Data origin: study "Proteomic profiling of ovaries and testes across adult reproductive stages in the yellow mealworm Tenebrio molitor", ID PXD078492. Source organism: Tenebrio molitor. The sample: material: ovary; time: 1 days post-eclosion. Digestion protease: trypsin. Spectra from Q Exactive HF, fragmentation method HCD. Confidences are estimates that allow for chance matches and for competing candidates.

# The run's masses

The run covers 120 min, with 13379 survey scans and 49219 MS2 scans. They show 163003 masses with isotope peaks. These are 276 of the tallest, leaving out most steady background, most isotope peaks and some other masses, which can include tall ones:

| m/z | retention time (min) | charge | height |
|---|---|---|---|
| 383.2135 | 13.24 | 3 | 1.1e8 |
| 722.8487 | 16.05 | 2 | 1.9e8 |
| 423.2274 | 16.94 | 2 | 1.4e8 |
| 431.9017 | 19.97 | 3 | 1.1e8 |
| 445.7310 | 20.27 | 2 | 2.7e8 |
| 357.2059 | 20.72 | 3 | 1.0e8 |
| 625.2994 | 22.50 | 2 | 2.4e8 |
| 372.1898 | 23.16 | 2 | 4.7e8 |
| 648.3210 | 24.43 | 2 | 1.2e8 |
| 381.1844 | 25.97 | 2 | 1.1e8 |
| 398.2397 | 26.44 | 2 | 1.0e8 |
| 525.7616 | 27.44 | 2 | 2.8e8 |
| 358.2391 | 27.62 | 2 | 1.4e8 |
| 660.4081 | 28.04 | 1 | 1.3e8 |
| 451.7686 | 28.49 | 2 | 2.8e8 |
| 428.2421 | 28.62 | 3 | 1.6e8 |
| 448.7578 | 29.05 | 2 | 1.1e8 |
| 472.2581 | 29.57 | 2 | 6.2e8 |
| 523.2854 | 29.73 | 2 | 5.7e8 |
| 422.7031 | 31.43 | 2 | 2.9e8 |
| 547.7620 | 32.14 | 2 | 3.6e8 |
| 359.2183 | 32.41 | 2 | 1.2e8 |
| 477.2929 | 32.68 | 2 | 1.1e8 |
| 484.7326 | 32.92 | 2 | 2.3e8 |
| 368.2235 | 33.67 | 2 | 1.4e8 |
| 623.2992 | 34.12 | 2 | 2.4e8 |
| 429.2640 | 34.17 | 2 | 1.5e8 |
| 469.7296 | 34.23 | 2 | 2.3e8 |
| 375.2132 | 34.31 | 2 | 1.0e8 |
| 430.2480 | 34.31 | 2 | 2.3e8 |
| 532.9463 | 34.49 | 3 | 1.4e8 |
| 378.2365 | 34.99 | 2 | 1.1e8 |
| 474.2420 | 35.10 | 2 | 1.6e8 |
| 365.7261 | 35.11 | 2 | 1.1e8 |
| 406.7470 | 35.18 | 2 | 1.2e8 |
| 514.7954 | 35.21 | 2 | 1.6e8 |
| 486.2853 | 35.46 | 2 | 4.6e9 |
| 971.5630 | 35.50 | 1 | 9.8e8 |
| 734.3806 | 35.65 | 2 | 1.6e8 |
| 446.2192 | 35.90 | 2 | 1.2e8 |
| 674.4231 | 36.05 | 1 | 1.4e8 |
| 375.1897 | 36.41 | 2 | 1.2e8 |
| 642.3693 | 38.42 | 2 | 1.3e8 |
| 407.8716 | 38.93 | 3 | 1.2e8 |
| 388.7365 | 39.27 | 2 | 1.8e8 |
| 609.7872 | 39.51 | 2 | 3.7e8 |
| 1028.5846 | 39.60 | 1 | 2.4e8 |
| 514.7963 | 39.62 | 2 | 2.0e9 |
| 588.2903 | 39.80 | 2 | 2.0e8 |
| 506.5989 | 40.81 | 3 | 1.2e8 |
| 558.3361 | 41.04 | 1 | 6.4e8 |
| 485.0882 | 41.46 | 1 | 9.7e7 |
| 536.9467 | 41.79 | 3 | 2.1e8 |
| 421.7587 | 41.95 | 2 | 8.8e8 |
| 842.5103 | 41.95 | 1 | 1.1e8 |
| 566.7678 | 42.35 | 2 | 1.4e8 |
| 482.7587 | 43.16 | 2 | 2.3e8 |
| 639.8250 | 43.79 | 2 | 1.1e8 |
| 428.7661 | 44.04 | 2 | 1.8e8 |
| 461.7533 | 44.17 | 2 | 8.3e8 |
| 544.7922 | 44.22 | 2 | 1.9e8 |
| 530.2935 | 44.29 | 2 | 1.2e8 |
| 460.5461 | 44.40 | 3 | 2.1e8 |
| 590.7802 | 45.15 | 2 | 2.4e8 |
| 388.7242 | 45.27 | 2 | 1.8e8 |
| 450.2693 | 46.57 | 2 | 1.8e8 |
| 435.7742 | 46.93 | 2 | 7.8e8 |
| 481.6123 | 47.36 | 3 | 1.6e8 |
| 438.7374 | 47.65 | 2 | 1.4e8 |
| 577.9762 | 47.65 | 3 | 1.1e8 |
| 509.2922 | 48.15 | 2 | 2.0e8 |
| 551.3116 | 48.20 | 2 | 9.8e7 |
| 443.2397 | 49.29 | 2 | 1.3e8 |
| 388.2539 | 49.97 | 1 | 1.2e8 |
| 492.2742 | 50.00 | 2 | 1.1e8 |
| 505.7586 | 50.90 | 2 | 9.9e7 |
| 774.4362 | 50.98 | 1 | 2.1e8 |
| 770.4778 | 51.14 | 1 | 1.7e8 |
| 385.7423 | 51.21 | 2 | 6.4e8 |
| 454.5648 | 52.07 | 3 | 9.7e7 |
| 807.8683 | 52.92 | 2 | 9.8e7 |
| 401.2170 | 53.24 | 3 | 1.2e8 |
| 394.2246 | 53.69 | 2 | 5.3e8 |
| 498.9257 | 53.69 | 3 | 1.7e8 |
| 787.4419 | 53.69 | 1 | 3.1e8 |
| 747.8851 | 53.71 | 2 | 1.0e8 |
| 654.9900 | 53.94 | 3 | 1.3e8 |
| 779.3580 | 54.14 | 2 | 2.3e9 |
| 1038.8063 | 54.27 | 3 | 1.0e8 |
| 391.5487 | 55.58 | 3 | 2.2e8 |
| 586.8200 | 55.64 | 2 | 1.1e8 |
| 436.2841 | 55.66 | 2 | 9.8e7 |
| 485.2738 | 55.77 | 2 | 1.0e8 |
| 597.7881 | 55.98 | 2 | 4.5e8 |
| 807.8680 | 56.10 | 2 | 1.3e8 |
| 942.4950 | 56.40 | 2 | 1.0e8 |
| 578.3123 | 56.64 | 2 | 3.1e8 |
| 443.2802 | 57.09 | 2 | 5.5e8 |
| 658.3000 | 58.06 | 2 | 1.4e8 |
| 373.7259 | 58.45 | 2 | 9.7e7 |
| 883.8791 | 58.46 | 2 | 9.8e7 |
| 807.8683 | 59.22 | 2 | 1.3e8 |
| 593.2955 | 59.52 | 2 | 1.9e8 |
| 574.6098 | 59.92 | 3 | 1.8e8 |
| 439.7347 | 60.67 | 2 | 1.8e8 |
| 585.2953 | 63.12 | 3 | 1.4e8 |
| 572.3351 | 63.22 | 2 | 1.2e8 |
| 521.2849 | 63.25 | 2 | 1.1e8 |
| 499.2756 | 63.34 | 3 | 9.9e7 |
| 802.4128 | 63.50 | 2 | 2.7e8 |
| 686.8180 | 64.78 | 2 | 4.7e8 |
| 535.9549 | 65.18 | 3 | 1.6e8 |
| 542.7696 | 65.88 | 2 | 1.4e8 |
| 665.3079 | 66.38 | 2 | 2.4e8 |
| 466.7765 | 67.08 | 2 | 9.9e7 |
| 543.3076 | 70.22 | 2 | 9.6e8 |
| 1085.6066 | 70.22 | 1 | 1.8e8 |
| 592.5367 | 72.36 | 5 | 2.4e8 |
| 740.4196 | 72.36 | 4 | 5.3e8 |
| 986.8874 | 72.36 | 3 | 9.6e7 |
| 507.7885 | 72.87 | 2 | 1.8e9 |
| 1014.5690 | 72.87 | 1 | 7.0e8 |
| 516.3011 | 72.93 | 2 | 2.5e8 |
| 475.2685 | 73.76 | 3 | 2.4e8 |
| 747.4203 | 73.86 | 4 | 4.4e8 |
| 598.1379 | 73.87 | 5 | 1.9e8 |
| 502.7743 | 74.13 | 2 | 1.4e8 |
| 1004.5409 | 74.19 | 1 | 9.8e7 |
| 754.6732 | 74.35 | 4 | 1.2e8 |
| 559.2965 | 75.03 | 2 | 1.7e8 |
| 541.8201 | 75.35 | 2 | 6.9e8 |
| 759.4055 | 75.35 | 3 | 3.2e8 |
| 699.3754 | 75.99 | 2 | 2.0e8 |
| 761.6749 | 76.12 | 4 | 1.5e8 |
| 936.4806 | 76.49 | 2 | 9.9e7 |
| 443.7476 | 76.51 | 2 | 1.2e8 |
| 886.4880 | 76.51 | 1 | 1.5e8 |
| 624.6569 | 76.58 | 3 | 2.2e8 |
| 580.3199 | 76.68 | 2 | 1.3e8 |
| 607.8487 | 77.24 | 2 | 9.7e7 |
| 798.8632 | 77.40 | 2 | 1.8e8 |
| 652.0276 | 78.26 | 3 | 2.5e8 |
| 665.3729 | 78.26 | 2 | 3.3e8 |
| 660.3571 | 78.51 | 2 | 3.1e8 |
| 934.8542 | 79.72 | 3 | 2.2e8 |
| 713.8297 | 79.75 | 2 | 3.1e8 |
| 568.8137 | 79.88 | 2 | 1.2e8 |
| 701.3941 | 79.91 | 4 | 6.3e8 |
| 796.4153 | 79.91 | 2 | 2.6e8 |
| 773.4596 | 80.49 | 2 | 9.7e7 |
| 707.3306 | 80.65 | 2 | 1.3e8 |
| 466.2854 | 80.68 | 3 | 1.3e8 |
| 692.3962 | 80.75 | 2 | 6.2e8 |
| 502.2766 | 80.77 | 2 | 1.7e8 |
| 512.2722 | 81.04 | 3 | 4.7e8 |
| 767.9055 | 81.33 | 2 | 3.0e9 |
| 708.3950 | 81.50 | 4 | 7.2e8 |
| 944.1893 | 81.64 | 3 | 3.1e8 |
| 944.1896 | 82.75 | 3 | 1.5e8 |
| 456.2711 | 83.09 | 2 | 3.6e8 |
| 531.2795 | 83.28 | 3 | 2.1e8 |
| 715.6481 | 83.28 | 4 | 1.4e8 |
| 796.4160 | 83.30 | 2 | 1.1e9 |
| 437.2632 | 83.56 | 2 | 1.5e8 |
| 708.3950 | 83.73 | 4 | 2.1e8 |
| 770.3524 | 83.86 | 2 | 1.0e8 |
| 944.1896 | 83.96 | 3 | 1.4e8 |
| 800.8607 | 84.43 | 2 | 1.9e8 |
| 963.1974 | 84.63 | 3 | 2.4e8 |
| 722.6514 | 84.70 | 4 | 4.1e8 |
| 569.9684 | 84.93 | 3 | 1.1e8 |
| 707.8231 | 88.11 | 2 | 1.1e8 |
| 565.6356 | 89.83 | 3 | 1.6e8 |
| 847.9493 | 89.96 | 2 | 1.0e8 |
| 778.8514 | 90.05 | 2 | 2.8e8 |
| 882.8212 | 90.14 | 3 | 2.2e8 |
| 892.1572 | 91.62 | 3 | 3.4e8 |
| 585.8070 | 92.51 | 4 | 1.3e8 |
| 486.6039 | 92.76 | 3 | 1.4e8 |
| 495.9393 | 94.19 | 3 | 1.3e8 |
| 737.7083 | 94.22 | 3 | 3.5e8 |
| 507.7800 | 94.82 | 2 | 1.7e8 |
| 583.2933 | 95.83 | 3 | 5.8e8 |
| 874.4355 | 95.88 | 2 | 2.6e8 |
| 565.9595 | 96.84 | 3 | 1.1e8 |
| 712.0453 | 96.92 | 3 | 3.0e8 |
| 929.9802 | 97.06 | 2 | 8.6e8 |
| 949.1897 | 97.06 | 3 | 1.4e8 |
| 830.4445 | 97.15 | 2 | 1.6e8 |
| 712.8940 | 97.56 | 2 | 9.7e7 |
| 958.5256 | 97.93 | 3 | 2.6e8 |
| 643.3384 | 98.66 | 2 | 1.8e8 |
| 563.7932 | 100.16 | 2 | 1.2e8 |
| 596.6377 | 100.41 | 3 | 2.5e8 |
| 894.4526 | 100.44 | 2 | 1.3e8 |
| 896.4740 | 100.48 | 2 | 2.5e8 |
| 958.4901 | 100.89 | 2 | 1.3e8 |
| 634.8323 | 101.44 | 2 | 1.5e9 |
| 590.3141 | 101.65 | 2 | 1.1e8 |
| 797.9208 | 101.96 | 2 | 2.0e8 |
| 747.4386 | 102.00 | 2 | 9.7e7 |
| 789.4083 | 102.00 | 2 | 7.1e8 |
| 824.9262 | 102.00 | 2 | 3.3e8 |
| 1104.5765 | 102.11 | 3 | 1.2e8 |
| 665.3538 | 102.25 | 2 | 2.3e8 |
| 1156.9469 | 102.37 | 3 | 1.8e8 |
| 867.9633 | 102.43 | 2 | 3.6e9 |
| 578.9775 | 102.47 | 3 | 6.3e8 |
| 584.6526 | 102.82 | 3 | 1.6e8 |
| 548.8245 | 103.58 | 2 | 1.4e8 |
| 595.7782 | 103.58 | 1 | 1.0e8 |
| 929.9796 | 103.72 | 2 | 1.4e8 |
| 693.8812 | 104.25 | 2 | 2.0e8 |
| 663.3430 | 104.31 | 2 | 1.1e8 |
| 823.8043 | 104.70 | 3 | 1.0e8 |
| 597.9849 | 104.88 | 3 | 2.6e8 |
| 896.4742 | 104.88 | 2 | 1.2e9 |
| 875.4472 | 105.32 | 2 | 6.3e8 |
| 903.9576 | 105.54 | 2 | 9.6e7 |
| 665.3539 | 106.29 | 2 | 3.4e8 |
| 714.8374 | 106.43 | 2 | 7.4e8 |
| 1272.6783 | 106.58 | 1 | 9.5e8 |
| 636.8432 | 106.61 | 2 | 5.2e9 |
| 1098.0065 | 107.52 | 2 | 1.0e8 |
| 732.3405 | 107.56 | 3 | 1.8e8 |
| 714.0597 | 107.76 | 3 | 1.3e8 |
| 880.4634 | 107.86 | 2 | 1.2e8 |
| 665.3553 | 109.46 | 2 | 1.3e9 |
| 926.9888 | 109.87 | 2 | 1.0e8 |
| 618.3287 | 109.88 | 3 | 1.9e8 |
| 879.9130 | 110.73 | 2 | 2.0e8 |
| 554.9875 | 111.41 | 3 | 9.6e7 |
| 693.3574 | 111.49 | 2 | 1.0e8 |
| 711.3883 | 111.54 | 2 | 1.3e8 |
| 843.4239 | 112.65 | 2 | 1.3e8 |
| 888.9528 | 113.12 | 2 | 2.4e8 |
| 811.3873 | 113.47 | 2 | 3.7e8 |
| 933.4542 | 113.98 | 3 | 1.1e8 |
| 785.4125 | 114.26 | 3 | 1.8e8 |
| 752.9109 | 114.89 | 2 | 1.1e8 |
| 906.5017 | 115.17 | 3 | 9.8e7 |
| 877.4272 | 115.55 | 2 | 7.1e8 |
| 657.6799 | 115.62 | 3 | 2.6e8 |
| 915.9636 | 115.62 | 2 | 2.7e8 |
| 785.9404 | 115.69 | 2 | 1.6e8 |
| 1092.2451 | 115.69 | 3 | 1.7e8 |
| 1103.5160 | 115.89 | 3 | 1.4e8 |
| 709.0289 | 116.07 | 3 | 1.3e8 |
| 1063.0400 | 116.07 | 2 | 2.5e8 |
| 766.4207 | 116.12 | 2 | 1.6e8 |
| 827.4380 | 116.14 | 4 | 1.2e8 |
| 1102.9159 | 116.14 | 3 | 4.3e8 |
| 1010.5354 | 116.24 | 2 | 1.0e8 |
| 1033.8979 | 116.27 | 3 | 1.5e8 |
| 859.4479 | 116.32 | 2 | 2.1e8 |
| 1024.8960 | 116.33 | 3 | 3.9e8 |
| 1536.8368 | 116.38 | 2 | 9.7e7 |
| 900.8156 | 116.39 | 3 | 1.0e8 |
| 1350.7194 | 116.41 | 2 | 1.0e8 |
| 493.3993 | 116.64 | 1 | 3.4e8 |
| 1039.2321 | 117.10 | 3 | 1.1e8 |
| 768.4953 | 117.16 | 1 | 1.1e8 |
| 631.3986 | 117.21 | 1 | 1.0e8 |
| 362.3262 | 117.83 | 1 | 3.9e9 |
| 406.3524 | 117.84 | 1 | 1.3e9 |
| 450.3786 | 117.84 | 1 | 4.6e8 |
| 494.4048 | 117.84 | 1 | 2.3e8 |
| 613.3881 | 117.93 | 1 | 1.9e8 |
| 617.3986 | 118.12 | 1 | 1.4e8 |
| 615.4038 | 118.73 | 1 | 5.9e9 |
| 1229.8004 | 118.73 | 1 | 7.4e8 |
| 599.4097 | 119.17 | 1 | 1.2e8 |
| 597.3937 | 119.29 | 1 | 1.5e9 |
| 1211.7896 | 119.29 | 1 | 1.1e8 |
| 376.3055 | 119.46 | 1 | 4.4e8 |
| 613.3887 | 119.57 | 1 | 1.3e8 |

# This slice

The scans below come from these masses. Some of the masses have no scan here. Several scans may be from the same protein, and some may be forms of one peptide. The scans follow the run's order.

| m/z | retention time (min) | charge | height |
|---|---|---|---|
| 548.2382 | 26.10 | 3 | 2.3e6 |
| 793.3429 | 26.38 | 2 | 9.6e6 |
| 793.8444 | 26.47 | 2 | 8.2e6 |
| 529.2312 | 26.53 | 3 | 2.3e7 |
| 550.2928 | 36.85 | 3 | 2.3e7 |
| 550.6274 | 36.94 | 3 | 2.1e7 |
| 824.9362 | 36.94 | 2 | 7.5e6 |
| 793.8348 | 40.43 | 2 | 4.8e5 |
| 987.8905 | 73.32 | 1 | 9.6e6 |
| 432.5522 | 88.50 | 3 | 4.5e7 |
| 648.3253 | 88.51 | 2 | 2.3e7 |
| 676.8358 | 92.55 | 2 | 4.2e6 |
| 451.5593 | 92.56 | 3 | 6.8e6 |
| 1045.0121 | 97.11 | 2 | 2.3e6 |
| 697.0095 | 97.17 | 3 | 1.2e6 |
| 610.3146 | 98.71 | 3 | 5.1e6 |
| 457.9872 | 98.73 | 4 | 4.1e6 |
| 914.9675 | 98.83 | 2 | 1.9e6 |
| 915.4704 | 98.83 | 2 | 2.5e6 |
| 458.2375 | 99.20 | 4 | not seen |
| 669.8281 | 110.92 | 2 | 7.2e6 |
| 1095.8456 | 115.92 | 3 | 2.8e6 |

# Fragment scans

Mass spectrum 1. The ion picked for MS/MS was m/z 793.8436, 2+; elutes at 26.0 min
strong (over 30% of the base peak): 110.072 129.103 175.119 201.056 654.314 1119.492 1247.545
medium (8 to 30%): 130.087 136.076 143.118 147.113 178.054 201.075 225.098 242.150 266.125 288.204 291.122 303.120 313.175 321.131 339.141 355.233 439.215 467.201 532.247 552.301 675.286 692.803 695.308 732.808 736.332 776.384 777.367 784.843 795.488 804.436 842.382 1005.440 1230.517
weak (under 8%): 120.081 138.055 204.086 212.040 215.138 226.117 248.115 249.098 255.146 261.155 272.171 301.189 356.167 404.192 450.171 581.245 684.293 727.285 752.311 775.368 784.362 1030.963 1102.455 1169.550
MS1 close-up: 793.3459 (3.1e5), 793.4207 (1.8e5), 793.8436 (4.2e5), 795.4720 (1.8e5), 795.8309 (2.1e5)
Peak annotations:
mz,ion
175.119,y1 +R
404.192,y3 +ND
532.247,y4 +Q
695.308,y5 +Y
842.382,y6 +F
1005.440,y7 +Y
1119.492,y8 +N
1247.545,y9 +Q
692.803,y10²⁺ +H
736.332,y11²⁺ +S
339.141,b3 +NSH
467.201,b4 +Q
581.245,b5 +N
1102.455,y8-NH3
1230.517,y9-NH3
684.293,y10-NH3²⁺
321.131,b3-H2O
450.171,b4-NH3
727.285,b6-NH3
784.843,precursor-NH3²⁺
225.098,internal SH
266.125,internal HQ
110.072,H immonium
120.081,F immonium
136.076,Y immonium
Peptide: NSHQNYFYQNDR picked at isotope +1 (very strong)
From: Uncharacterized protein (GEV33_014425, A0A8J6H507)

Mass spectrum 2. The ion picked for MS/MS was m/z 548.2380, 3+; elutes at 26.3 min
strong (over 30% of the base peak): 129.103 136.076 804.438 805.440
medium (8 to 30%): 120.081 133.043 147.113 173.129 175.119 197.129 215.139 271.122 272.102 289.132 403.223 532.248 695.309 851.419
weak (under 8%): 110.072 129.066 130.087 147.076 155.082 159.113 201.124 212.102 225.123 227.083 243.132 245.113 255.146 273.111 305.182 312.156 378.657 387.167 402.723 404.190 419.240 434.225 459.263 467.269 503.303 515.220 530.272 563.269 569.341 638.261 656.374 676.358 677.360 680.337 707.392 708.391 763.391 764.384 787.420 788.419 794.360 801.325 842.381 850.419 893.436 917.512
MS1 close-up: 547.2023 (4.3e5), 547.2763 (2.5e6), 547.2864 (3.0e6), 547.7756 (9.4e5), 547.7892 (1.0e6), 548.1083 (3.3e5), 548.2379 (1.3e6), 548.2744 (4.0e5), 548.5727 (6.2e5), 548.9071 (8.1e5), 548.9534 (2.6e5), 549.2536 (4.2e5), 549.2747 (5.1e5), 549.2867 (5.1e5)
Peak annotations:
mz,ion
175.119,y1 +R
404.190,y3 +ND
532.248,y4 +Q
695.309,y5 +Y
842.381,y6 +F
638.261,b5
801.325,b6 +Y
387.167,y3-NH3
515.220,y4-NH3
110.072,H immonium
120.081,F immonium
136.076,Y immonium
Peptide: [Carbamidomethyl]-NSHQNYFYQNDR (weak); else NSH[Carbamidomethyl]QNYFYQNDR (very weak)
Same sequence; the site is what is uncertain.
From: Uncharacterized protein (GEV33_014425, A0A8J6H507), if the peptide is right

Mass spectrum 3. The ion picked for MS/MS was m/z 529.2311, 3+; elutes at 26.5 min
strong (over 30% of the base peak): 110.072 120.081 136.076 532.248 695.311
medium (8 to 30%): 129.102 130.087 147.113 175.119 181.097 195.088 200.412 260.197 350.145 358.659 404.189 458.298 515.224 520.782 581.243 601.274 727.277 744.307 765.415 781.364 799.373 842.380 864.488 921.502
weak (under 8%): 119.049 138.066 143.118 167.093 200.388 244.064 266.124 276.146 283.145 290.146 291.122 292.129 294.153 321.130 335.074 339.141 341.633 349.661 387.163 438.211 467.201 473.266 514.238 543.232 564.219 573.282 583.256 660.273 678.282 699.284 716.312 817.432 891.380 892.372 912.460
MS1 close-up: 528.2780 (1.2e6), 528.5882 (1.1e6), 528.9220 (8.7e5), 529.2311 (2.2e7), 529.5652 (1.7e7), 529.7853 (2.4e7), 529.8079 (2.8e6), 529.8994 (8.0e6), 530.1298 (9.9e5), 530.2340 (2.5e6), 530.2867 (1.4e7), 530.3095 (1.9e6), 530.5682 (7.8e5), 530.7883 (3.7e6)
Peak annotations:
mz,ion
175.119,y1 +R
290.146,y2 +D
404.189,y3 +N
532.248,y4 +Q
695.311,y5 +Y
842.380,y6 +F
339.141,b3 +NSH
467.201,b4 +Q
581.243,b5 +N
291.122,b5²⁺
744.307,b6 +Y
891.380,b7 +F
387.163,y3-NH3
514.238,y4-H2O
515.224,y4-NH3
678.282,y5-NH3
321.130,b3-H2O
564.219,b5-NH3
727.277,b6-NH3
716.312,a6
266.124,internal HQ
292.129,internal YQ
543.232,internal HQNY
110.072,H immonium
120.081,F immonium
136.076,Y immonium
Peptide: NSHQNYFYQNDR (very strong)
From: Uncharacterized protein (GEV33_014425, A0A8J6H507)
Probably co-isolated: HGVSGYPTLK (2+, m/z 529.79): y1 147.113, b2 195.088, y2 260.197, b5 438.211, y4 458.298, b6 601.274, y7 765.415, b8 799.373, y8 864.488, b9 912.460, y9 921.502

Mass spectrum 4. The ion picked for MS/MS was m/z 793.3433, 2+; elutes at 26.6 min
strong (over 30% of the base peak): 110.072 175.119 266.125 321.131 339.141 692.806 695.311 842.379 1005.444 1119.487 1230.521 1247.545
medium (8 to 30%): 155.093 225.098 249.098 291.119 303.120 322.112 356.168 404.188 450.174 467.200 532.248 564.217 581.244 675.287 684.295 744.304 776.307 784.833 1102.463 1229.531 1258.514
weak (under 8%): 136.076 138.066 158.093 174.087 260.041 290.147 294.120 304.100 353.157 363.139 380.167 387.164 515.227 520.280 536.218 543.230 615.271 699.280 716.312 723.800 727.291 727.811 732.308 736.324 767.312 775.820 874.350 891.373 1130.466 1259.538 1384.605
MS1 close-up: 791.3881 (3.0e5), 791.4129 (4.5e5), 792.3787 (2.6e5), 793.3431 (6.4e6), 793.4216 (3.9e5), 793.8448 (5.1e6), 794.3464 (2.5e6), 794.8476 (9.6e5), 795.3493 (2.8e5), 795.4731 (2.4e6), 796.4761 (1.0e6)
The same neutral mass as scan 3, in a different charge state and at about the same time. The peaks in common include that scan's b6, b7, y1, y2, y3, y4, y5 and y6.
Peak annotations:
mz,ion
175.119,y1 +R
290.147,y2 +D
404.188,y3 +N
532.248,y4 +Q
695.311,y5 +Y
842.379,y6 +F
1005.444,y7 +Y
1119.487,y8 +N
1247.545,y9 +Q
1384.605,y10 +H
692.806,y10²⁺
736.324,y11²⁺ +S
339.141,b3 +NSH
467.200,b4 +Q
581.244,b5 +N
744.304,b6 +Y
891.373,b7 +F
158.093,y1-NH3
387.164,y3-NH3
515.227,y4-NH3
1102.463,y8-NH3
1229.531,y9-H2O
1230.521,y9-NH3
615.271,y9-H2O²⁺
684.295,y10-NH3²⁺
727.811,y11-NH3²⁺
321.131,b3-H2O
322.112,b3-NH3
450.174,b4-NH3
564.217,b5-NH3
874.350,b7-NH3
174.087,a2
716.312,a6
784.833,precursor-NH3²⁺
225.098,internal SH
266.125,internal HQ
353.157,internal SHQ
380.167,internal HQN
543.230,internal HQNY
110.072,H immonium
136.076,Y immonium
Peptide: NSHQNYFYQNDR (very strong)
From: Uncharacterized protein (GEV33_014425, A0A8J6H507)

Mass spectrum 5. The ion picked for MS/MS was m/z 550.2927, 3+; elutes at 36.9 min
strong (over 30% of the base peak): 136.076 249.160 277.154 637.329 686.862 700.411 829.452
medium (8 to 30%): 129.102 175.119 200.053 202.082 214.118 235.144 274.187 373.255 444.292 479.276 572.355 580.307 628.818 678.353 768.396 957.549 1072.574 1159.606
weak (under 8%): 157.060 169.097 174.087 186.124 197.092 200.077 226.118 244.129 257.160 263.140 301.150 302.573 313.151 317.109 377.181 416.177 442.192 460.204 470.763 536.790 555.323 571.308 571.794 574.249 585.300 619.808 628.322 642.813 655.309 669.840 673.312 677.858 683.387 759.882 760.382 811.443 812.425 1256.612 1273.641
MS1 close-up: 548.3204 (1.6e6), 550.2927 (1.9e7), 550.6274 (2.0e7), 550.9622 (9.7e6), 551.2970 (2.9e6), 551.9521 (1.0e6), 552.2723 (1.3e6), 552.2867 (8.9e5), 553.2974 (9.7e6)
Peak annotations:
mz,ion
175.119,y1 +R
274.187,y2 +V
373.255,y3 +V
444.292,y4 +A
572.355,y5 +Q
700.411,y6 +Q
829.452,y7 +E
957.549,y8 +K
479.276,y8²⁺
1072.574,y9 +D
536.790,y9²⁺
1159.606,y10 +S
580.307,y10²⁺
1273.641,y11 +N
637.329,y11²⁺
686.862,y12²⁺ +V
768.396,y13²⁺ +Y
277.154,b2 +IY
257.160,y2-NH3
555.323,y5-NH3
683.387,y6-NH3
811.443,y7-H2O
812.425,y7-NH3
470.763,y8-NH3²⁺
571.794,y10-NH3²⁺
1256.612,y11-NH3
628.322,y11-H2O²⁺
628.818,y11-NH3²⁺
677.858,y12-H2O²⁺
678.353,y12-NH3²⁺
759.882,y13-NH3²⁺
249.160,a2
174.087,internal NS-CO
186.124,internal VN-CO
202.082,internal NS
214.118,internal VN
235.144,internal YV-CO
244.129,internal DK
263.140,internal YV
301.150,internal VNS
317.109,internal NSD
377.181,internal YVN
416.177,internal VNSD
460.204,internal SDKE
136.076,Y immonium
760.382,y13-NH3²⁺ isotope
Peptide: IYVNSDKEQQAVVR (very strong)
From: Uncharacterized protein (GEV33_014425, A0A8J6H507)

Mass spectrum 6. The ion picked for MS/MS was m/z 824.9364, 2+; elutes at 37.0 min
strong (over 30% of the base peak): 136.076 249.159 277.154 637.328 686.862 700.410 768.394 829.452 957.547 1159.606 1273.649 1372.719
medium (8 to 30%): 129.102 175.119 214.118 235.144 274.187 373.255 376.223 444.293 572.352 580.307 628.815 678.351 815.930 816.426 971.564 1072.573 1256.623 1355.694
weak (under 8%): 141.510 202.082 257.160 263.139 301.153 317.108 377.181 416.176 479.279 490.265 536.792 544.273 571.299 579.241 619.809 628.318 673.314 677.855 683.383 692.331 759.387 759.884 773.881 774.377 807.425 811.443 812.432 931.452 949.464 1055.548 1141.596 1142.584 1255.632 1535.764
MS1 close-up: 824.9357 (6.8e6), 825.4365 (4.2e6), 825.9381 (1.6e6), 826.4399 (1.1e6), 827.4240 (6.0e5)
The same neutral mass as scan 5, at another charge and at about the same time. Shared peaks include that scan's y9, y9²⁺, y10, y10²⁺, y11, y11²⁺, y12²⁺ and y13²⁺.
Peak annotations:
mz,ion
175.119,y1 +R
274.187,y2 +V
373.255,y3 +V
444.293,y4 +A
572.352,y5 +Q
700.410,y6 +Q
829.452,y7 +E
957.547,y8 +K
479.279,y8²⁺
1072.573,y9 +D
536.792,y9²⁺
1159.606,y10 +S
580.307,y10²⁺
1273.649,y11 +N
637.328,y11²⁺
1372.719,y12 +V
686.862,y12²⁺
768.394,y13²⁺ +Y
277.154,b2 +IY
376.223,b3 +V
490.265,b4 +N
692.331,b6 +SD
949.464,b8 +KE
257.160,y2-NH3
683.383,y6-NH3
811.443,y7-H2O
812.432,y7-NH3
1055.548,y9-NH3
1141.596,y10-H2O
1142.584,y10-NH3
571.299,y10-H2O²⁺
1255.632,y11-H2O
1256.623,y11-NH3
628.318,y11-H2O²⁺
628.815,y11-NH3²⁺
1355.694,y12-NH3
677.855,y12-H2O²⁺
678.351,y12-NH3²⁺
759.387,y13-H2O²⁺
759.884,y13-NH3²⁺
931.452,b8-H2O
249.159,a2
815.930,precursor-H2O²⁺
816.426,precursor-NH3²⁺
202.082,internal NS
214.118,internal VN
235.144,internal YV-CO
263.139,internal YV
301.153,internal VNS
317.108,internal NSD
377.181,internal YVN
416.176,internal VNSD
136.076,Y immonium
Peptide: IYVNSDKEQQAVVR (very strong)
From: Uncharacterized protein (GEV33_014425, A0A8J6H507)

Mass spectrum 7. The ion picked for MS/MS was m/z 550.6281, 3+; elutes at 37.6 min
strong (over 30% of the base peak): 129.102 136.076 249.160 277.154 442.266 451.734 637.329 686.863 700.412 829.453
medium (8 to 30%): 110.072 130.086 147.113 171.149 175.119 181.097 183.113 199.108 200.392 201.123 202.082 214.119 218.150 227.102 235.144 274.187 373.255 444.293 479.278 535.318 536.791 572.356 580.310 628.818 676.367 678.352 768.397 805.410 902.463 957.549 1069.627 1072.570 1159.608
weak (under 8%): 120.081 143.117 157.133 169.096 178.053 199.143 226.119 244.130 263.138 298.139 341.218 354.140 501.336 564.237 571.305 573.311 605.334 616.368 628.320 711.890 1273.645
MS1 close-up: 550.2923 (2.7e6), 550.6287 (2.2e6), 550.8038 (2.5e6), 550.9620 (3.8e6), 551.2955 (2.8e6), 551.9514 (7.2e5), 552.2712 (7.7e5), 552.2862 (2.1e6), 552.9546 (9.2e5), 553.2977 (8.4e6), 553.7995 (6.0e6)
Peak annotations:
mz,ion
175.119,y1 +R
274.187,y2 +V
373.255,y3 +V
444.293,y4 +A
572.356,y5 +Q
700.412,y6 +Q
829.453,y7 +E
957.549,y8 +K
479.278,y8²⁺
1072.570,y9 +D
536.791,y9²⁺
1159.608,y10 +S
580.310,y10²⁺
1273.645,y11 +N
637.329,y11²⁺
686.863,y12²⁺ +V
768.397,y13²⁺ +Y
277.154,b2 +IY
571.305,y10-H2O²⁺
628.320,y11-H2O²⁺
628.818,y11-NH3²⁺
678.352,y12-NH3²⁺
249.160,a2
171.149,internal VV-CO
199.143,internal VV
202.082,internal NS
214.119,internal VN
235.144,internal YV-CO
244.130,internal DK
263.138,internal YV
136.076,Y immonium
Peptide: IYVNSDKEQQAVVR picked at isotope +1 (very strong)
From: Uncharacterized protein (GEV33_014425, A0A8J6H507)

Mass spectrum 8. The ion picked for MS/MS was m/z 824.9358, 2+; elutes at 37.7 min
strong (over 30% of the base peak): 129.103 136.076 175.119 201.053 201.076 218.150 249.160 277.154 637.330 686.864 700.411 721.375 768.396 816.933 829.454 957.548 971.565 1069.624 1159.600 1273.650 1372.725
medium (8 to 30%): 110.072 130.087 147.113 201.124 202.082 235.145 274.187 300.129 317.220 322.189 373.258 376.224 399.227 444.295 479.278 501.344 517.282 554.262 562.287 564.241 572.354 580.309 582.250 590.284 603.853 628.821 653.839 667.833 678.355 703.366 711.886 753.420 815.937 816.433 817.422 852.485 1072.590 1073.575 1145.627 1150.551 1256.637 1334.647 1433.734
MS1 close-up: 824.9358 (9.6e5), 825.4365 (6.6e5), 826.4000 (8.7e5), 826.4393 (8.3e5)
The same neutral mass as scan 5, in a different charge state. Shared peaks include that scan's y8, y8²⁺, y10, y10²⁺, y11, y11²⁺, y12²⁺ and y13²⁺.
Peak annotations:
mz,ion
175.119,y1 +R
274.187,y2 +V
373.258,y3 +V
444.295,y4 +A
572.354,y5 +Q
700.411,y6 +Q
829.454,y7 +E
957.548,y8 +K
479.278,y8²⁺
1159.600,y10 +SD
580.309,y10²⁺
1273.650,y11 +N
637.330,y11²⁺
1372.725,y12 +V
686.864,y12²⁺
768.396,y13²⁺ +Y
277.154,b2 +IY
376.224,b3 +V
1256.637,y11-NH3
628.821,y11-NH3²⁺
678.355,y12-NH3²⁺
249.160,a2
815.937,precursor-H2O²⁺
816.433,precursor-NH3²⁺
202.082,internal NS
136.076,Y immonium
Peptide: IYVNSDKEQQAVVR (very strong)
From: Uncharacterized protein (GEV33_014425, A0A8J6H507)

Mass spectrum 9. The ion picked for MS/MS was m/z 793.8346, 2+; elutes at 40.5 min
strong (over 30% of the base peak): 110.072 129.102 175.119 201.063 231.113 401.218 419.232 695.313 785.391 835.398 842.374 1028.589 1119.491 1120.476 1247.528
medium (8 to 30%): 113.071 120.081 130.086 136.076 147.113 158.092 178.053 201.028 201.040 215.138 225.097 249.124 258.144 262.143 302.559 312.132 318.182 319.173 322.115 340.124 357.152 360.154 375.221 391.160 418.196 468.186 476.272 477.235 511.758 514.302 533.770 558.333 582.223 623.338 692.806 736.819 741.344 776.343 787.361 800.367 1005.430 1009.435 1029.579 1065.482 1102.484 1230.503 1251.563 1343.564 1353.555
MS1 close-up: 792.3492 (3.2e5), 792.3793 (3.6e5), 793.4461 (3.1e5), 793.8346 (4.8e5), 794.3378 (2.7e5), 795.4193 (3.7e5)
Against scan 4, the neutral mass is about 0.98 Da heavier. Recurring here: scan 4's y1, y5, y6, y7, y8, y9 and y10²⁺. Moved by the same mass: scan 4's b3 to 340.124, b4 to 468.186, b5 to 582.223.
Peak annotations:
mz,ion
175.119,y1 +R
695.313,y5
842.374,y6 +F
1005.430,y7 +Y
1119.491,y8 +N
1247.528,y9 +Q
692.806,y10²⁺ +H
340.124,b3 +N[Deamidated]SH
468.186,b4 +Q
582.223,b5 +N
158.092,y1-NH3
1230.503,y9-NH3
322.115,b3-H2O
312.132,a3
110.072,H immonium
120.081,F immonium
136.076,Y immonium
Peptide: N[Deamidated]SHQNYFYQNDR (strong)
From: Uncharacterized protein (GEV33_014425, A0A8J6H507)

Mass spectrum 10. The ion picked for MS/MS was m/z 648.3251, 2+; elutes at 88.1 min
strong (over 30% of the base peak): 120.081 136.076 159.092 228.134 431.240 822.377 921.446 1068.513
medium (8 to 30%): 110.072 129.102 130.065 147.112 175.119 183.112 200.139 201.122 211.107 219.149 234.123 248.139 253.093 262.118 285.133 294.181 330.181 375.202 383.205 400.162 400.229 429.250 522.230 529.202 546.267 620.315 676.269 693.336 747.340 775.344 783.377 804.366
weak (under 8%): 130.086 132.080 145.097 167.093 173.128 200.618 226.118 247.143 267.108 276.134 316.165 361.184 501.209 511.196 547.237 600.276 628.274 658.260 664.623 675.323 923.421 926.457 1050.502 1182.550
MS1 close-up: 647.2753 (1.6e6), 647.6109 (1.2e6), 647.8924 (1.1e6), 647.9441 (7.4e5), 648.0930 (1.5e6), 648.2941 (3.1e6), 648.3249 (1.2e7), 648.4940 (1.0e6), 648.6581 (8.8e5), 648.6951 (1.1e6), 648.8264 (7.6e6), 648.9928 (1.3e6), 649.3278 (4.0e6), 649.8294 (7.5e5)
Peak annotations:
mz,ion
147.112,y1 +K
294.181,y2 +F
431.240,y3 +H
546.267,y4 +D
693.336,y5 +F
822.377,y6 +E
921.446,y7 +V
1068.513,y8 +F
1182.550,y9 +N
228.134,b2 +LN
375.202,b3 +F
129.102,y1-H2O
130.086,y1-NH3
675.323,y5-H2O
804.366,y6-H2O
1050.502,y8-H2O
211.107,b2-NH3
200.139,a2
219.149,internal FV-CO
234.123,internal NF-CO
247.143,internal FV
253.093,internal DH
262.118,internal NF
285.133,internal HF
361.184,internal NFV
400.162,internal FDH
529.202,internal EFDH
110.072,H immonium
120.081,F immonium
Peptide: LNFVEFDHFK (very strong)
From: Uncharacterized protein (GEV33_014425, A0A8J6H507)

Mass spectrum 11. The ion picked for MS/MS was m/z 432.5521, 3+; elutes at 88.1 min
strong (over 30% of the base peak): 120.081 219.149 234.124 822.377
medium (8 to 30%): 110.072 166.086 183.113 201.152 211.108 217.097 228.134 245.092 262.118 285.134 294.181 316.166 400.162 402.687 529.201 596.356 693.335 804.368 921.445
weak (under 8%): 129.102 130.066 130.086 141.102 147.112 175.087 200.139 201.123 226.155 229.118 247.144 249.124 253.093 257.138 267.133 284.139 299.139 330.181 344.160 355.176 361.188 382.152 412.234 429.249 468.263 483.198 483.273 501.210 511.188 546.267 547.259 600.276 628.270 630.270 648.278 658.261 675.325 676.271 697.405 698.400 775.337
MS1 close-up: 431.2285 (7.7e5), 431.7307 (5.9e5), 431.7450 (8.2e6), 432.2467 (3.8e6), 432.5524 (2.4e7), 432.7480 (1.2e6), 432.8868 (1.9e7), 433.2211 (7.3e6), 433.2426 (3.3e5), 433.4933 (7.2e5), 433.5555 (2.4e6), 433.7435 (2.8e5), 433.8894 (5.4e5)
The same neutral mass as scan 10, in a different charge state and at about the same time. Shared peaks include scan 10's b2, y1, y2, y4, y5, y6 and y7.
Peak annotations:
mz,ion
147.112,y1 +K
294.181,y2 +F
546.267,y4 +DH
693.335,y5 +F
822.377,y6 +E
921.445,y7 +V
228.134,b2 +LN
129.102,y1-H2O
130.086,y1-NH3
675.325,y5-H2O
804.368,y6-H2O
402.687,y6-H2O²⁺
211.108,b2-NH3
200.139,a2
201.123,internal VE-CO
219.149,internal FV-CO
229.118,internal VE
234.124,internal NF-CO
247.144,internal FV
253.093,internal DH
257.138,internal HF-CO
262.118,internal NF
285.134,internal HF
361.188,internal NFV
400.162,internal FDH
529.201,internal EFDH
110.072,H immonium
120.081,F immonium
Peptide: LNFVEFDHFK (very strong)
From: Uncharacterized protein (GEV33_014425, A0A8J6H507)

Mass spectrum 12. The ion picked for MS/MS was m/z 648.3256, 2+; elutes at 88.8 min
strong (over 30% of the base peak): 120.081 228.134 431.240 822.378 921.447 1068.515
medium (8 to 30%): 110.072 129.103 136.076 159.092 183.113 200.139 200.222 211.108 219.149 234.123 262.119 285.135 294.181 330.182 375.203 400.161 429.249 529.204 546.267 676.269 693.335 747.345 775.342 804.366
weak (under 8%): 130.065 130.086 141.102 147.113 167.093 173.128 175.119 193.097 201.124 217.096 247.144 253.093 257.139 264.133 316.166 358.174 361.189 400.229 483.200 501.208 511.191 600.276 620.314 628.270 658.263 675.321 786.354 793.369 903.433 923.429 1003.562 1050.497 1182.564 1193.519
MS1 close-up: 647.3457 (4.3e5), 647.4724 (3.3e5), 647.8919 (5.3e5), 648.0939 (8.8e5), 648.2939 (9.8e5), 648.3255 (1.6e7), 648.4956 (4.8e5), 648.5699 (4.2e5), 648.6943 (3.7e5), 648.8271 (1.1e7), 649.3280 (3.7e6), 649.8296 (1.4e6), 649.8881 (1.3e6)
Same precursor as scan 10. Recurring here: that scan's y2, y3, y4, y5, y6, y7, y8 and y9.
Peak annotations:
mz,ion
147.113,y1 +K
294.181,y2 +F
431.240,y3 +H
546.267,y4 +D
693.335,y5 +F
822.378,y6 +E
921.447,y7 +V
1068.515,y8 +F
1182.564,y9 +N
228.134,b2 +LN
375.203,b3 +F
129.103,y1-H2O
130.086,y1-NH3
675.321,y5-H2O
804.366,y6-H2O
903.433,y7-H2O
1050.497,y8-H2O
211.108,b2-NH3
358.174,b3-NH3
200.139,a2
219.149,internal FV-CO
234.123,internal NF-CO
247.144,internal FV
253.093,internal DH
257.139,internal HF-CO
262.119,internal NF
285.135,internal HF
361.189,internal NFV
400.161,internal FDH
529.204,internal EFDH
110.072,H immonium
120.081,F immonium
Peptide: LNFVEFDHFK (very strong)
From: Uncharacterized protein (GEV33_014425, A0A8J6H507)

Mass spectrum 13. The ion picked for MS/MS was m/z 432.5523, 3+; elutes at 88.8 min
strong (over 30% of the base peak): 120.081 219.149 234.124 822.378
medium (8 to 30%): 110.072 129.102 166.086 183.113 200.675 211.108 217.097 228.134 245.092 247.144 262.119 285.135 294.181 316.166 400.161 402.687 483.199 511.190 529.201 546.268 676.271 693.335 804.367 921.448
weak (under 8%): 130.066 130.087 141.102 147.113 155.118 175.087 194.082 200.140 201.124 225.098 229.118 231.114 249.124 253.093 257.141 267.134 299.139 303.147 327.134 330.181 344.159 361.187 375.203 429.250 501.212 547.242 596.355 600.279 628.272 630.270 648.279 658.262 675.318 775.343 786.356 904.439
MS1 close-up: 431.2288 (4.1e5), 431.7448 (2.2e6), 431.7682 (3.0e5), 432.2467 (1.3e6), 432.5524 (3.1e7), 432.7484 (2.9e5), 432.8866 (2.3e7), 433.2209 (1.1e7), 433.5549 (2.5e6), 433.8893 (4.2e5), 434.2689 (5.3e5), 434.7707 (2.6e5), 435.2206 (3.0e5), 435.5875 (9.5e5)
The same neutral mass as scan 10, at another charge. The peaks in common include scan 10's b2, b3, y1, y2, y4, y5, y6 and y7.
Peak annotations:
mz,ion
147.113,y1 +K
294.181,y2 +F
546.268,y4 +DH
693.335,y5 +F
822.378,y6 +E
921.448,y7 +V
228.134,b2 +LN
375.203,b3 +F
129.102,y1-H2O
130.087,y1-NH3
804.367,y6-H2O
402.687,y6-H2O²⁺
211.108,b2-NH3
200.140,a2
201.124,internal VE-CO
219.149,internal FV-CO
225.098,internal DH-CO
229.118,internal VE
234.124,internal NF-CO
247.144,internal FV
253.093,internal DH
257.141,internal HF-CO
262.119,internal NF
285.135,internal HF
361.187,internal NFV
400.161,internal FDH
529.201,internal EFDH
110.072,H immonium
120.081,F immonium
Peptide: LNFVEFDHFK (very strong)
From: Uncharacterized protein (GEV33_014425, A0A8J6H507)

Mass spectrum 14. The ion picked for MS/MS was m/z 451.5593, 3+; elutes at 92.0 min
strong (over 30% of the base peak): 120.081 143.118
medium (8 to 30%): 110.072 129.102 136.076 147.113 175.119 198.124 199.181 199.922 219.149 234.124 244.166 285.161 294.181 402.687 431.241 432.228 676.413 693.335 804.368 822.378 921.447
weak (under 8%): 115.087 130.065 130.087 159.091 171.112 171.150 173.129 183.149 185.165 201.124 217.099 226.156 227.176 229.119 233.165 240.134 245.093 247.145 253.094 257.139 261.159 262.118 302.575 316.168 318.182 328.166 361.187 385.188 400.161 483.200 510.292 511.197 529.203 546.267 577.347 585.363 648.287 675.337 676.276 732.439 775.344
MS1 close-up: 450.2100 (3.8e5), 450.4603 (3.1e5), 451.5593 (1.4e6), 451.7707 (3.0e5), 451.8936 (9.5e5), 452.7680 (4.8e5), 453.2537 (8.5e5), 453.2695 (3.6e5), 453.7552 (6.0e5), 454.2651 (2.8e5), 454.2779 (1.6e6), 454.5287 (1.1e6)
Compared with scan 12, this peptide measures about 57.02 Da heavier. Recurring here: scan 12's y1, y2, y3, y4, y5, y6 and y7. Shifted by that mass: scan 12's b3 to 432.228.
Peak annotations:
mz,ion
147.113,y1 +K
294.181,y2 +F
431.241,y3 +H
546.267,y4 +D
693.335,y5 +F
822.378,y6 +E
921.447,y7 +V
171.112,b1 +[Carbamidomethyl]-L
432.228,b3 +NF
129.102,y1-H2O
130.087,y1-NH3
804.368,y6-H2O
402.687,y6-H2O²⁺
143.118,a1
201.124,internal VE-CO
219.149,internal FV-CO
229.119,internal VE
234.124,internal NF-CO
247.145,internal FV
253.094,internal DH
262.118,internal NF
361.187,internal NFV
400.161,internal FDH
529.203,internal EFDH
110.072,H immonium
120.081,F immonium
Peptide: [Carbamidomethyl]-LNFVEFDHFK (strong)
From: Uncharacterized protein (GEV33_014425, A0A8J6H507)

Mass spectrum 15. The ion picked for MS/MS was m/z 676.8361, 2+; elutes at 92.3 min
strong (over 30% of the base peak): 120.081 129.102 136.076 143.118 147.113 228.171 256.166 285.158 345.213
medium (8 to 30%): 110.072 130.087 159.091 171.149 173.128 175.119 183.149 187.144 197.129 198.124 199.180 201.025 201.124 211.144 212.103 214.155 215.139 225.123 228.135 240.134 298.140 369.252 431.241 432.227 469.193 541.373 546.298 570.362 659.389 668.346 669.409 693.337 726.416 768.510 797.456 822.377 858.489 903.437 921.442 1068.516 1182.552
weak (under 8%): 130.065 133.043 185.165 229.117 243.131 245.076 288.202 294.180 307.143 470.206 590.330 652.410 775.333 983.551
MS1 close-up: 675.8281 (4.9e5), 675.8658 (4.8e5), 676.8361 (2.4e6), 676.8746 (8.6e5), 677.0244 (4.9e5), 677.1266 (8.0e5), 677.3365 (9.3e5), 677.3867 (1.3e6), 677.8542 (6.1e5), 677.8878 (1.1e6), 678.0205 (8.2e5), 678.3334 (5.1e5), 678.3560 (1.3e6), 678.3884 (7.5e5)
The same neutral mass as scan 14, in a different charge state and at about the same time. Shared peaks include that scan's b3, y1, y2, y3, y5, y6 and y7.
Peak annotations:
mz,ion
147.113,y1 +K
294.180,y2 +F
431.241,y3 +H
693.337,y5 +FD
822.377,y6 +E
921.442,y7 +V
1068.516,y8 +F
1182.552,y9 +N
285.158,b2 +[Carbamidomethyl]-LN
432.227,b3 +F
129.102,y1-H2O
130.087,y1-NH3
903.437,y7-H2O
143.118,a1
110.072,H immonium
120.081,F immonium
Peptide: [Carbamidomethyl]-LNFVEFDHFK (strong)
From: Uncharacterized protein (GEV33_014425, A0A8J6H507)

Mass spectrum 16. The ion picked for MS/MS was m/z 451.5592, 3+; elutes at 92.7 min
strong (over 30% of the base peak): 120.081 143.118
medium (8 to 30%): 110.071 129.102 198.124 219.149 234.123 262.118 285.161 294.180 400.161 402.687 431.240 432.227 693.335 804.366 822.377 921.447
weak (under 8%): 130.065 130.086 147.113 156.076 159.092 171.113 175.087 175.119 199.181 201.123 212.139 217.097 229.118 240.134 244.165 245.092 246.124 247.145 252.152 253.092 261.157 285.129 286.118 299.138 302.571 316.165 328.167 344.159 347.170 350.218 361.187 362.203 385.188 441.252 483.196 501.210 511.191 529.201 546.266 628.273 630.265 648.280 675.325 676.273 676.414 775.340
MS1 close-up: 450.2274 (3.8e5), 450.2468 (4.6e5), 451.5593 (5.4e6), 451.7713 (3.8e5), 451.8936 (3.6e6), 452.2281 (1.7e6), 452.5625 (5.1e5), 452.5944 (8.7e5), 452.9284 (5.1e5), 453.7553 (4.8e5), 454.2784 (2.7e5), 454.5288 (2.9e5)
Same precursor as scan 14. Shared peaks include that scan's b3, y1, y2, y3, y4, y5, y6 and y7.
Peak annotations:
mz,ion
147.113,y1 +K
294.180,y2 +F
431.240,y3 +H
546.266,y4 +D
693.335,y5 +F
347.170,y5²⁺
822.377,y6 +E
921.447,y7 +V
171.113,b1 +[Carbamidomethyl]-L
432.227,b3 +NF
129.102,y1-H2O
130.086,y1-NH3
675.325,y5-H2O
804.366,y6-H2O
402.687,y6-H2O²⁺
143.118,a1
201.123,internal VE-CO
219.149,internal FV-CO
229.118,internal VE
234.123,internal NF-CO
247.145,internal FV
253.092,internal DH
262.118,internal NF
361.187,internal NFV
400.161,internal FDH
529.201,internal EFDH
110.071,H immonium
120.081,F immonium
Peptide: [Carbamidomethyl]-LNFVEFDHFK (strong)
From: Uncharacterized protein (GEV33_014425, A0A8J6H507)

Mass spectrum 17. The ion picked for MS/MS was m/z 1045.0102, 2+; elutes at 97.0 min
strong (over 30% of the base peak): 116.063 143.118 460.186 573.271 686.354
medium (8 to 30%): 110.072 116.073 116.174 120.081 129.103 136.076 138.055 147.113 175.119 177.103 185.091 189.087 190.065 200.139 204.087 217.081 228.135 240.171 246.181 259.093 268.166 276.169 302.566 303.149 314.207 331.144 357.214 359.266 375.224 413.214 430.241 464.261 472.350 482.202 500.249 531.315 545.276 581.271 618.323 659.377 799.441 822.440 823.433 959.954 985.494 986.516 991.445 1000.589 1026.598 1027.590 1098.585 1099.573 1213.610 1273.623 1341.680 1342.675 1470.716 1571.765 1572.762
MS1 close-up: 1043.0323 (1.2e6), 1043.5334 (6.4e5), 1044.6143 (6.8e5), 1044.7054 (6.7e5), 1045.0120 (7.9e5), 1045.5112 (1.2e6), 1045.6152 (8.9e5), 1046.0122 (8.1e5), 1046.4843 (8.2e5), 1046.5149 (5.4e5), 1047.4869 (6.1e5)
Peak annotations:
mz,ion
147.113,y1 +K
246.181,y2 +V
375.224,y3 +E
531.315,y5 +GV
659.377,y6 +Q
822.440,y7 +Y
985.494,y8 +Y
1098.585,y9 +L
1213.610,y10 +D
1341.680,y11 +Q
1470.716,y12 +E
1571.765,y13 +T
959.954,y16²⁺ +PSY
268.166,b2 +[Carbamidomethyl]-LP
991.445,b8
129.103,y1-H2O
357.214,y3-H2O
500.249,b4-H2O
143.118,a1
240.171,a2
136.076,Y immonium
1342.675,y11 isotope
1572.762,y13 isotope
Peptide: [Carbamidomethyl]-LPSYTEQDLYYQGVEVK (strong)
From: Uncharacterized protein (GEV33_014425, A0A8J6H507)

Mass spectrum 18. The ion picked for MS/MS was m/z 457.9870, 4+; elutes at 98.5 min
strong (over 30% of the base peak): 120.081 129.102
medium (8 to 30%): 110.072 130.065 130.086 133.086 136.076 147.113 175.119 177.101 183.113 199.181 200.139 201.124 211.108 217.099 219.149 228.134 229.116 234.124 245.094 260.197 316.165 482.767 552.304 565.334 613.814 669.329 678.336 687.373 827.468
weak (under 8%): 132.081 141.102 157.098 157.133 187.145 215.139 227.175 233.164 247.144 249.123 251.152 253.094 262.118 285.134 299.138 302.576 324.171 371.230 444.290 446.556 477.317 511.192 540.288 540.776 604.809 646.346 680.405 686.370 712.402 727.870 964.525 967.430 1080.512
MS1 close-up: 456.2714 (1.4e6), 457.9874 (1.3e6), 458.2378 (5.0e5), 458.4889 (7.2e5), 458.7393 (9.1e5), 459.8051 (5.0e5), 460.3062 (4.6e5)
Against scan 12, the neutral mass is about 533.28 Da heavier. Shared peaks include scan 12's b2 and y1. Moved by the same mass: that scan's y2 to 827.468 (y6 here), y3 to 964.525 (y7 here).
Peak annotations:
mz,ion
147.113,y1 +K
260.197,y2 +L
552.304,y4 +YE
827.468,y6 +FK
964.525,y7 +H
482.767,y7²⁺
613.814,y9²⁺ +FD
678.336,y10²⁺ +E
727.870,y11²⁺ +V
228.134,b2 +LN
129.102,y1-H2O
130.086,y1-NH3
371.230,y3-H2O
604.809,y9-H2O²⁺
669.329,y10-H2O²⁺
211.108,b2-NH3
200.139,a2
201.124,internal VE-CO
219.149,internal FV-CO
229.116,internal VE
234.124,internal NF-CO
247.144,internal FV
253.094,internal DH
262.118,internal NF
285.134,internal HF
110.072,H immonium
120.081,F immonium
136.076,Y immonium
Peptide: LNFVEFDHFKYELK (very strong)
From: Uncharacterized protein (GEV33_014425, A0A8J6H507)

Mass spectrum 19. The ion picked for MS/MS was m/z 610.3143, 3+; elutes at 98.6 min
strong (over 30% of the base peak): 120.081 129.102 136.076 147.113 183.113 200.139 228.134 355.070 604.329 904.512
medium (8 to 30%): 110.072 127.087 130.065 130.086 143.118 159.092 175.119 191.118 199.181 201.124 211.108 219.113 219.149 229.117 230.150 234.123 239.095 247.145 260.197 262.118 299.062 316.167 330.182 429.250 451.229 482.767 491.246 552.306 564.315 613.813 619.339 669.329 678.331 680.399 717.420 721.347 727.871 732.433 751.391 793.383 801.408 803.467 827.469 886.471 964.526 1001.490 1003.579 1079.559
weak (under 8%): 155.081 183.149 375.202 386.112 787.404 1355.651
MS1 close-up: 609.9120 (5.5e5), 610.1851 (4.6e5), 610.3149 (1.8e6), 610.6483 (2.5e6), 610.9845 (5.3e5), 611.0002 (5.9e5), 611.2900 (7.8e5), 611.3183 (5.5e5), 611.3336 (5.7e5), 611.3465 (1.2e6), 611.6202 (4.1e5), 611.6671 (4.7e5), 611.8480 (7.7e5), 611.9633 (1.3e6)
Same neutral mass as scan 18, at another charge and at about the same time. Shared peaks include that scan's y2, y4, y6, y7, y7²⁺, y9²⁺, y10²⁺ and y11²⁺.
Peak annotations:
mz,ion
147.113,y1 +K
260.197,y2 +L
552.306,y4 +YE
680.399,y5 +K
827.469,y6 +F
964.526,y7 +H
482.767,y7²⁺
1079.559,y8 +D
613.813,y9²⁺ +F
1355.651,y10 +E
678.331,y10²⁺
727.871,y11²⁺ +V
801.408,y12²⁺ +F
228.134,b2 +LN
375.202,b3 +F
129.102,y1-H2O
130.086,y1-NH3
669.329,y10-H2O²⁺
211.108,b2-NH3
200.139,a2
201.124,internal VE-CO
219.149,internal FV-CO
229.117,internal VE
234.123,internal NF-CO
247.145,internal FV
262.118,internal NF
110.072,H immonium
120.081,F immonium
136.076,Y immonium
Peptide: LNFVEFDHFKYELK (very strong)
From: Uncharacterized protein (GEV33_014425, A0A8J6H507)

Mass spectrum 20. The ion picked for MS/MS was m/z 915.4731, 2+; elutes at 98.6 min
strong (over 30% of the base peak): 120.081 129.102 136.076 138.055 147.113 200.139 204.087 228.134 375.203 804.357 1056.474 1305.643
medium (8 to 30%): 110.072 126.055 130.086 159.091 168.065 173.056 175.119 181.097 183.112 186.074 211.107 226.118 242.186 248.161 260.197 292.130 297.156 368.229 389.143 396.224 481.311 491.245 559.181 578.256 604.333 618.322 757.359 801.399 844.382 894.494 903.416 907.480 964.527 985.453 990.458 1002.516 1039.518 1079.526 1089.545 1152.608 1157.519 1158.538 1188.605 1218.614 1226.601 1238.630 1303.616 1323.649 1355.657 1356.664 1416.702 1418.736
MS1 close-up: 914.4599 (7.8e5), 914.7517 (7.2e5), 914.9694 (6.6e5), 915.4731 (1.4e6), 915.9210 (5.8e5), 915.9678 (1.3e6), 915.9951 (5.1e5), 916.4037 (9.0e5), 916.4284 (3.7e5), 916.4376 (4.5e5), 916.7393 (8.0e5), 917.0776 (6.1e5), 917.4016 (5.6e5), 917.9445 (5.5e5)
Peak annotations:
mz,ion
147.113,y1 +K
260.197,y2 +L
964.527,y7
1355.657,y10 +EFD
801.399,y12²⁺ +FV
228.134,b2 +LN
375.203,b3 +F
129.102,y1-H2O
130.086,y1-NH3
242.186,y2-H2O
211.107,b2-NH3
200.139,a2
110.072,H immonium
120.081,F immonium
136.076,Y immonium
1356.664,y10 isotope
Peptide: LNFVEFDHFKYELK picked at isotope +1 (very strong)
From: Uncharacterized protein (GEV33_014425, A0A8J6H507)

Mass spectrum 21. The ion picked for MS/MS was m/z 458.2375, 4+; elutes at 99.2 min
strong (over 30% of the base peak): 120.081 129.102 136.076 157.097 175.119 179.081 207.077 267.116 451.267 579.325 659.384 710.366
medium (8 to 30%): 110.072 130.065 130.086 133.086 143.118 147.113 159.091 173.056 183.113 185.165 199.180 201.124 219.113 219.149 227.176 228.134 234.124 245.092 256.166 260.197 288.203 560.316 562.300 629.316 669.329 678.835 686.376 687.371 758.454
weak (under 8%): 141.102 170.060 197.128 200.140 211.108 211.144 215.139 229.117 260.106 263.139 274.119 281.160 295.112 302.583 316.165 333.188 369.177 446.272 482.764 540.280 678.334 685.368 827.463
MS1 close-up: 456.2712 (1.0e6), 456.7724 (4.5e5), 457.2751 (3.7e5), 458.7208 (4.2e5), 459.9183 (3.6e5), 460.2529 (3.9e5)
Peak annotations:
mz,ion
147.113,y1 +K
260.197,y2 +L
827.463,y6
482.764,y7²⁺ +H
540.280,y8²⁺ +D
678.334,y10²⁺ +EF
228.134,b2 +LN
129.102,y1-H2O
130.086,y1-NH3
669.329,y10-H2O²⁺
211.108,b2-NH3
200.140,a2
110.072,H immonium
120.081,F immonium
136.076,Y immonium
678.835,y10²⁺ isotope
Peptide: LNFVEFDHFKYELK picked at isotope +1 (strong)
From: Uncharacterized protein (GEV33_014425, A0A8J6H507)

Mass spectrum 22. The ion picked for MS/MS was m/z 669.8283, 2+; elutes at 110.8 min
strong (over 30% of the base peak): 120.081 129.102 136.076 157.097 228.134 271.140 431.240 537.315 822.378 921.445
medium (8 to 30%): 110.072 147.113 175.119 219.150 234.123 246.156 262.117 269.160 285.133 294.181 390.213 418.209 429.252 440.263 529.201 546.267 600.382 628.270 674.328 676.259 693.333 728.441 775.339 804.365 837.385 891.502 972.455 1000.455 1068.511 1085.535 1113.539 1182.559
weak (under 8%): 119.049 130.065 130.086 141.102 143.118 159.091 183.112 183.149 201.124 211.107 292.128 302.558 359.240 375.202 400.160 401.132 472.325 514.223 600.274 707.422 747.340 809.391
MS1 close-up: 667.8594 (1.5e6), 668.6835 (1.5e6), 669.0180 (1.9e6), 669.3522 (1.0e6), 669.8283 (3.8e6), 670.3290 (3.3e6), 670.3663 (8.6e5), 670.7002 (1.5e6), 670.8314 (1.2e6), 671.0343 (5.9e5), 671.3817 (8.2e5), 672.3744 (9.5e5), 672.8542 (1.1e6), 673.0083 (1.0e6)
Relative to scan 16, the neutral mass is about 14.01 Da lighter. The peaks in common include scan 16's y1, y2, y3, y4, y5, y6 and y7. Shifted by that mass: that scan's b1 to 157.097, b3 to 418.209.
Peak annotations:
mz,ion
147.113,y1 +K
294.181,y2 +F
431.240,y3 +H
546.267,y4 +D
693.333,y5 +F
822.378,y6 +E
921.445,y7 +V
1068.511,y8 +F
1182.559,y9 +N
157.097,b1 +[Carbamyl]-L
271.140,b2 +N
418.209,b3 +F
130.086,y1-NH3
804.365,y6-H2O
129.102,a1
390.213,a3
234.123,internal NF-CO
262.117,internal NF
285.133,internal HF
400.160,internal FDH
529.201,internal EFDH
110.072,H immonium
120.081,F immonium
Peptide: [Carbamyl]-LNFVEFDHFK (strong)
From: Uncharacterized protein (GEV33_014425, A0A8J6H507)

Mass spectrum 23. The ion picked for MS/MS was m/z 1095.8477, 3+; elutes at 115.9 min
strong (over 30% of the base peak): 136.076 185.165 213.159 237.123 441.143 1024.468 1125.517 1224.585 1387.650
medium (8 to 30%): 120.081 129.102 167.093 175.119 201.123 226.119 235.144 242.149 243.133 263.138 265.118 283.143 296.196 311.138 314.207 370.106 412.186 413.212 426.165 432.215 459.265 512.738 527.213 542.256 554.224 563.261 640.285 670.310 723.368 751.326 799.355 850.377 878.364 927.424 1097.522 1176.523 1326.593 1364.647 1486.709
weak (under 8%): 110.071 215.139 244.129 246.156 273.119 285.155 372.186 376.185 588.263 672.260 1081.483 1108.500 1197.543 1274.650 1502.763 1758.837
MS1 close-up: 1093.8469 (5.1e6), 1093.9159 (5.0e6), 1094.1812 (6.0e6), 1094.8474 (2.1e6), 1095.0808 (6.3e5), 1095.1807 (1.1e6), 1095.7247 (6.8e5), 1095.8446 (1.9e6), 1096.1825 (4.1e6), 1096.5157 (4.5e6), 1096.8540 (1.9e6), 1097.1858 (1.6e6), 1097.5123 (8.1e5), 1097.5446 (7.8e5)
Peak annotations:
mz,ion
413.212,y3 +HEK
542.256,y4 +E
670.310,y5 +Q
799.355,y6 +E
927.424,y7 +Q
1024.468,y8 +P
512.738,y8²⁺
1125.517,y9 +T
563.261,y9²⁺
1224.585,y10 +V
1387.650,y11 +Y
1486.709,y12 +V
1758.837,y15 +SNA
213.159,b2 +LV
314.207,b3 +T
129.102,y1-H2O
296.196,b3-H2O
185.165,a2
201.123,internal VT
226.119,internal PQ
235.144,internal VY-CO
237.123,internal TY-CO
263.138,internal VY
265.118,internal TY
273.119,internal SNA
283.143,internal YF-CO
285.155,internal NAV
311.138,internal YF
372.186,internal SNAV
412.186,internal TYF
426.165,internal YFD
527.213,internal TYFD
110.071,H immonium
120.081,F immonium
136.076,Y immonium
Peptide: LVTYFDYFYSDLSNAVYVTPQEQEHEK (very strong)
From: Uncharacterized protein (GEV33_014425, A0A8J6H507)

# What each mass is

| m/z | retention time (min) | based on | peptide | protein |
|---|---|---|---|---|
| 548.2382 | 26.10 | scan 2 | [Carbamidomethyl]-NSHQNYFYQNDR (uncertain) | Uncharacterized protein (A0A8J6H507), if the peptide is right |
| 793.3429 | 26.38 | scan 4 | NSHQNYFYQNDR | Uncharacterized protein (A0A8J6H507) |
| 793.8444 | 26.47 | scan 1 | NSHQNYFYQNDR picked at isotope +1 | Uncharacterized protein (A0A8J6H507) |
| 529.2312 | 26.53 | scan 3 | NSHQNYFYQNDR | Uncharacterized protein (A0A8J6H507) |
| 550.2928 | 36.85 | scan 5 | IYVNSDKEQQAVVR | Uncharacterized protein (A0A8J6H507) |
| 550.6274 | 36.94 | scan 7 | IYVNSDKEQQAVVR picked at isotope +1 | Uncharacterized protein (A0A8J6H507) |
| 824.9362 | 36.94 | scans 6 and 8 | IYVNSDKEQQAVVR | Uncharacterized protein (A0A8J6H507) |
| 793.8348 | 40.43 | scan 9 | N[Deamidated]SHQNYFYQNDR | Uncharacterized protein (A0A8J6H507) |
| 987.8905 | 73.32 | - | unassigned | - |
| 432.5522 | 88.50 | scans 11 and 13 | LNFVEFDHFK | Uncharacterized protein (A0A8J6H507) |
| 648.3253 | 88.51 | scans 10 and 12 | LNFVEFDHFK | Uncharacterized protein (A0A8J6H507) |
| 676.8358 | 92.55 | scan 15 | [Carbamidomethyl]-LNFVEFDHFK | Uncharacterized protein (A0A8J6H507) |
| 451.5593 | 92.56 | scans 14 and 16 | [Carbamidomethyl]-LNFVEFDHFK | Uncharacterized protein (A0A8J6H507) |
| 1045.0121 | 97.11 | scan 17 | [Carbamidomethyl]-LPSYTEQDLYYQGVEVK | Uncharacterized protein (A0A8J6H507) |
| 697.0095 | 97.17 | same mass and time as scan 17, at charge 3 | [Carbamidomethyl]-LPSYTEQDLYYQGVEVK | Uncharacterized protein (A0A8J6H507) |
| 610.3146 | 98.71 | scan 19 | LNFVEFDHFKYELK | Uncharacterized protein (A0A8J6H507) |
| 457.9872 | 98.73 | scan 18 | LNFVEFDHFKYELK | Uncharacterized protein (A0A8J6H507) |
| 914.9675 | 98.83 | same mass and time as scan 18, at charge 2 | LNFVEFDHFKYELK | Uncharacterized protein (A0A8J6H507) |
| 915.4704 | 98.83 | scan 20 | LNFVEFDHFKYELK picked at isotope +1 | Uncharacterized protein (A0A8J6H507) |
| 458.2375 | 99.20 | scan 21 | LNFVEFDHFKYELK picked at isotope +1 | Uncharacterized protein (A0A8J6H507) |
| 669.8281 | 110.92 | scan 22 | [Carbamyl]-LNFVEFDHFK | Uncharacterized protein (A0A8J6H507) |
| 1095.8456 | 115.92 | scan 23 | LVTYFDYFYSDLSNAVYVTPQEQEHEK | Uncharacterized protein (A0A8J6H507) |

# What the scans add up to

- Scans 1, 3, 4, 5, 6, 7, 8, 9, 10, 11, 12, 13, 14, 15, 16, 17, 18, 19, 20, 21, 22 and 23: 6 peptides of Uncharacterized protein (GEV33_014425, A0A8J6H507). These scans cover residues 1892-1908, 1915-1941, 1960-1973, 1994-2007 and 2016-2027 of its 2157 residues. Scan 2 may belong here too.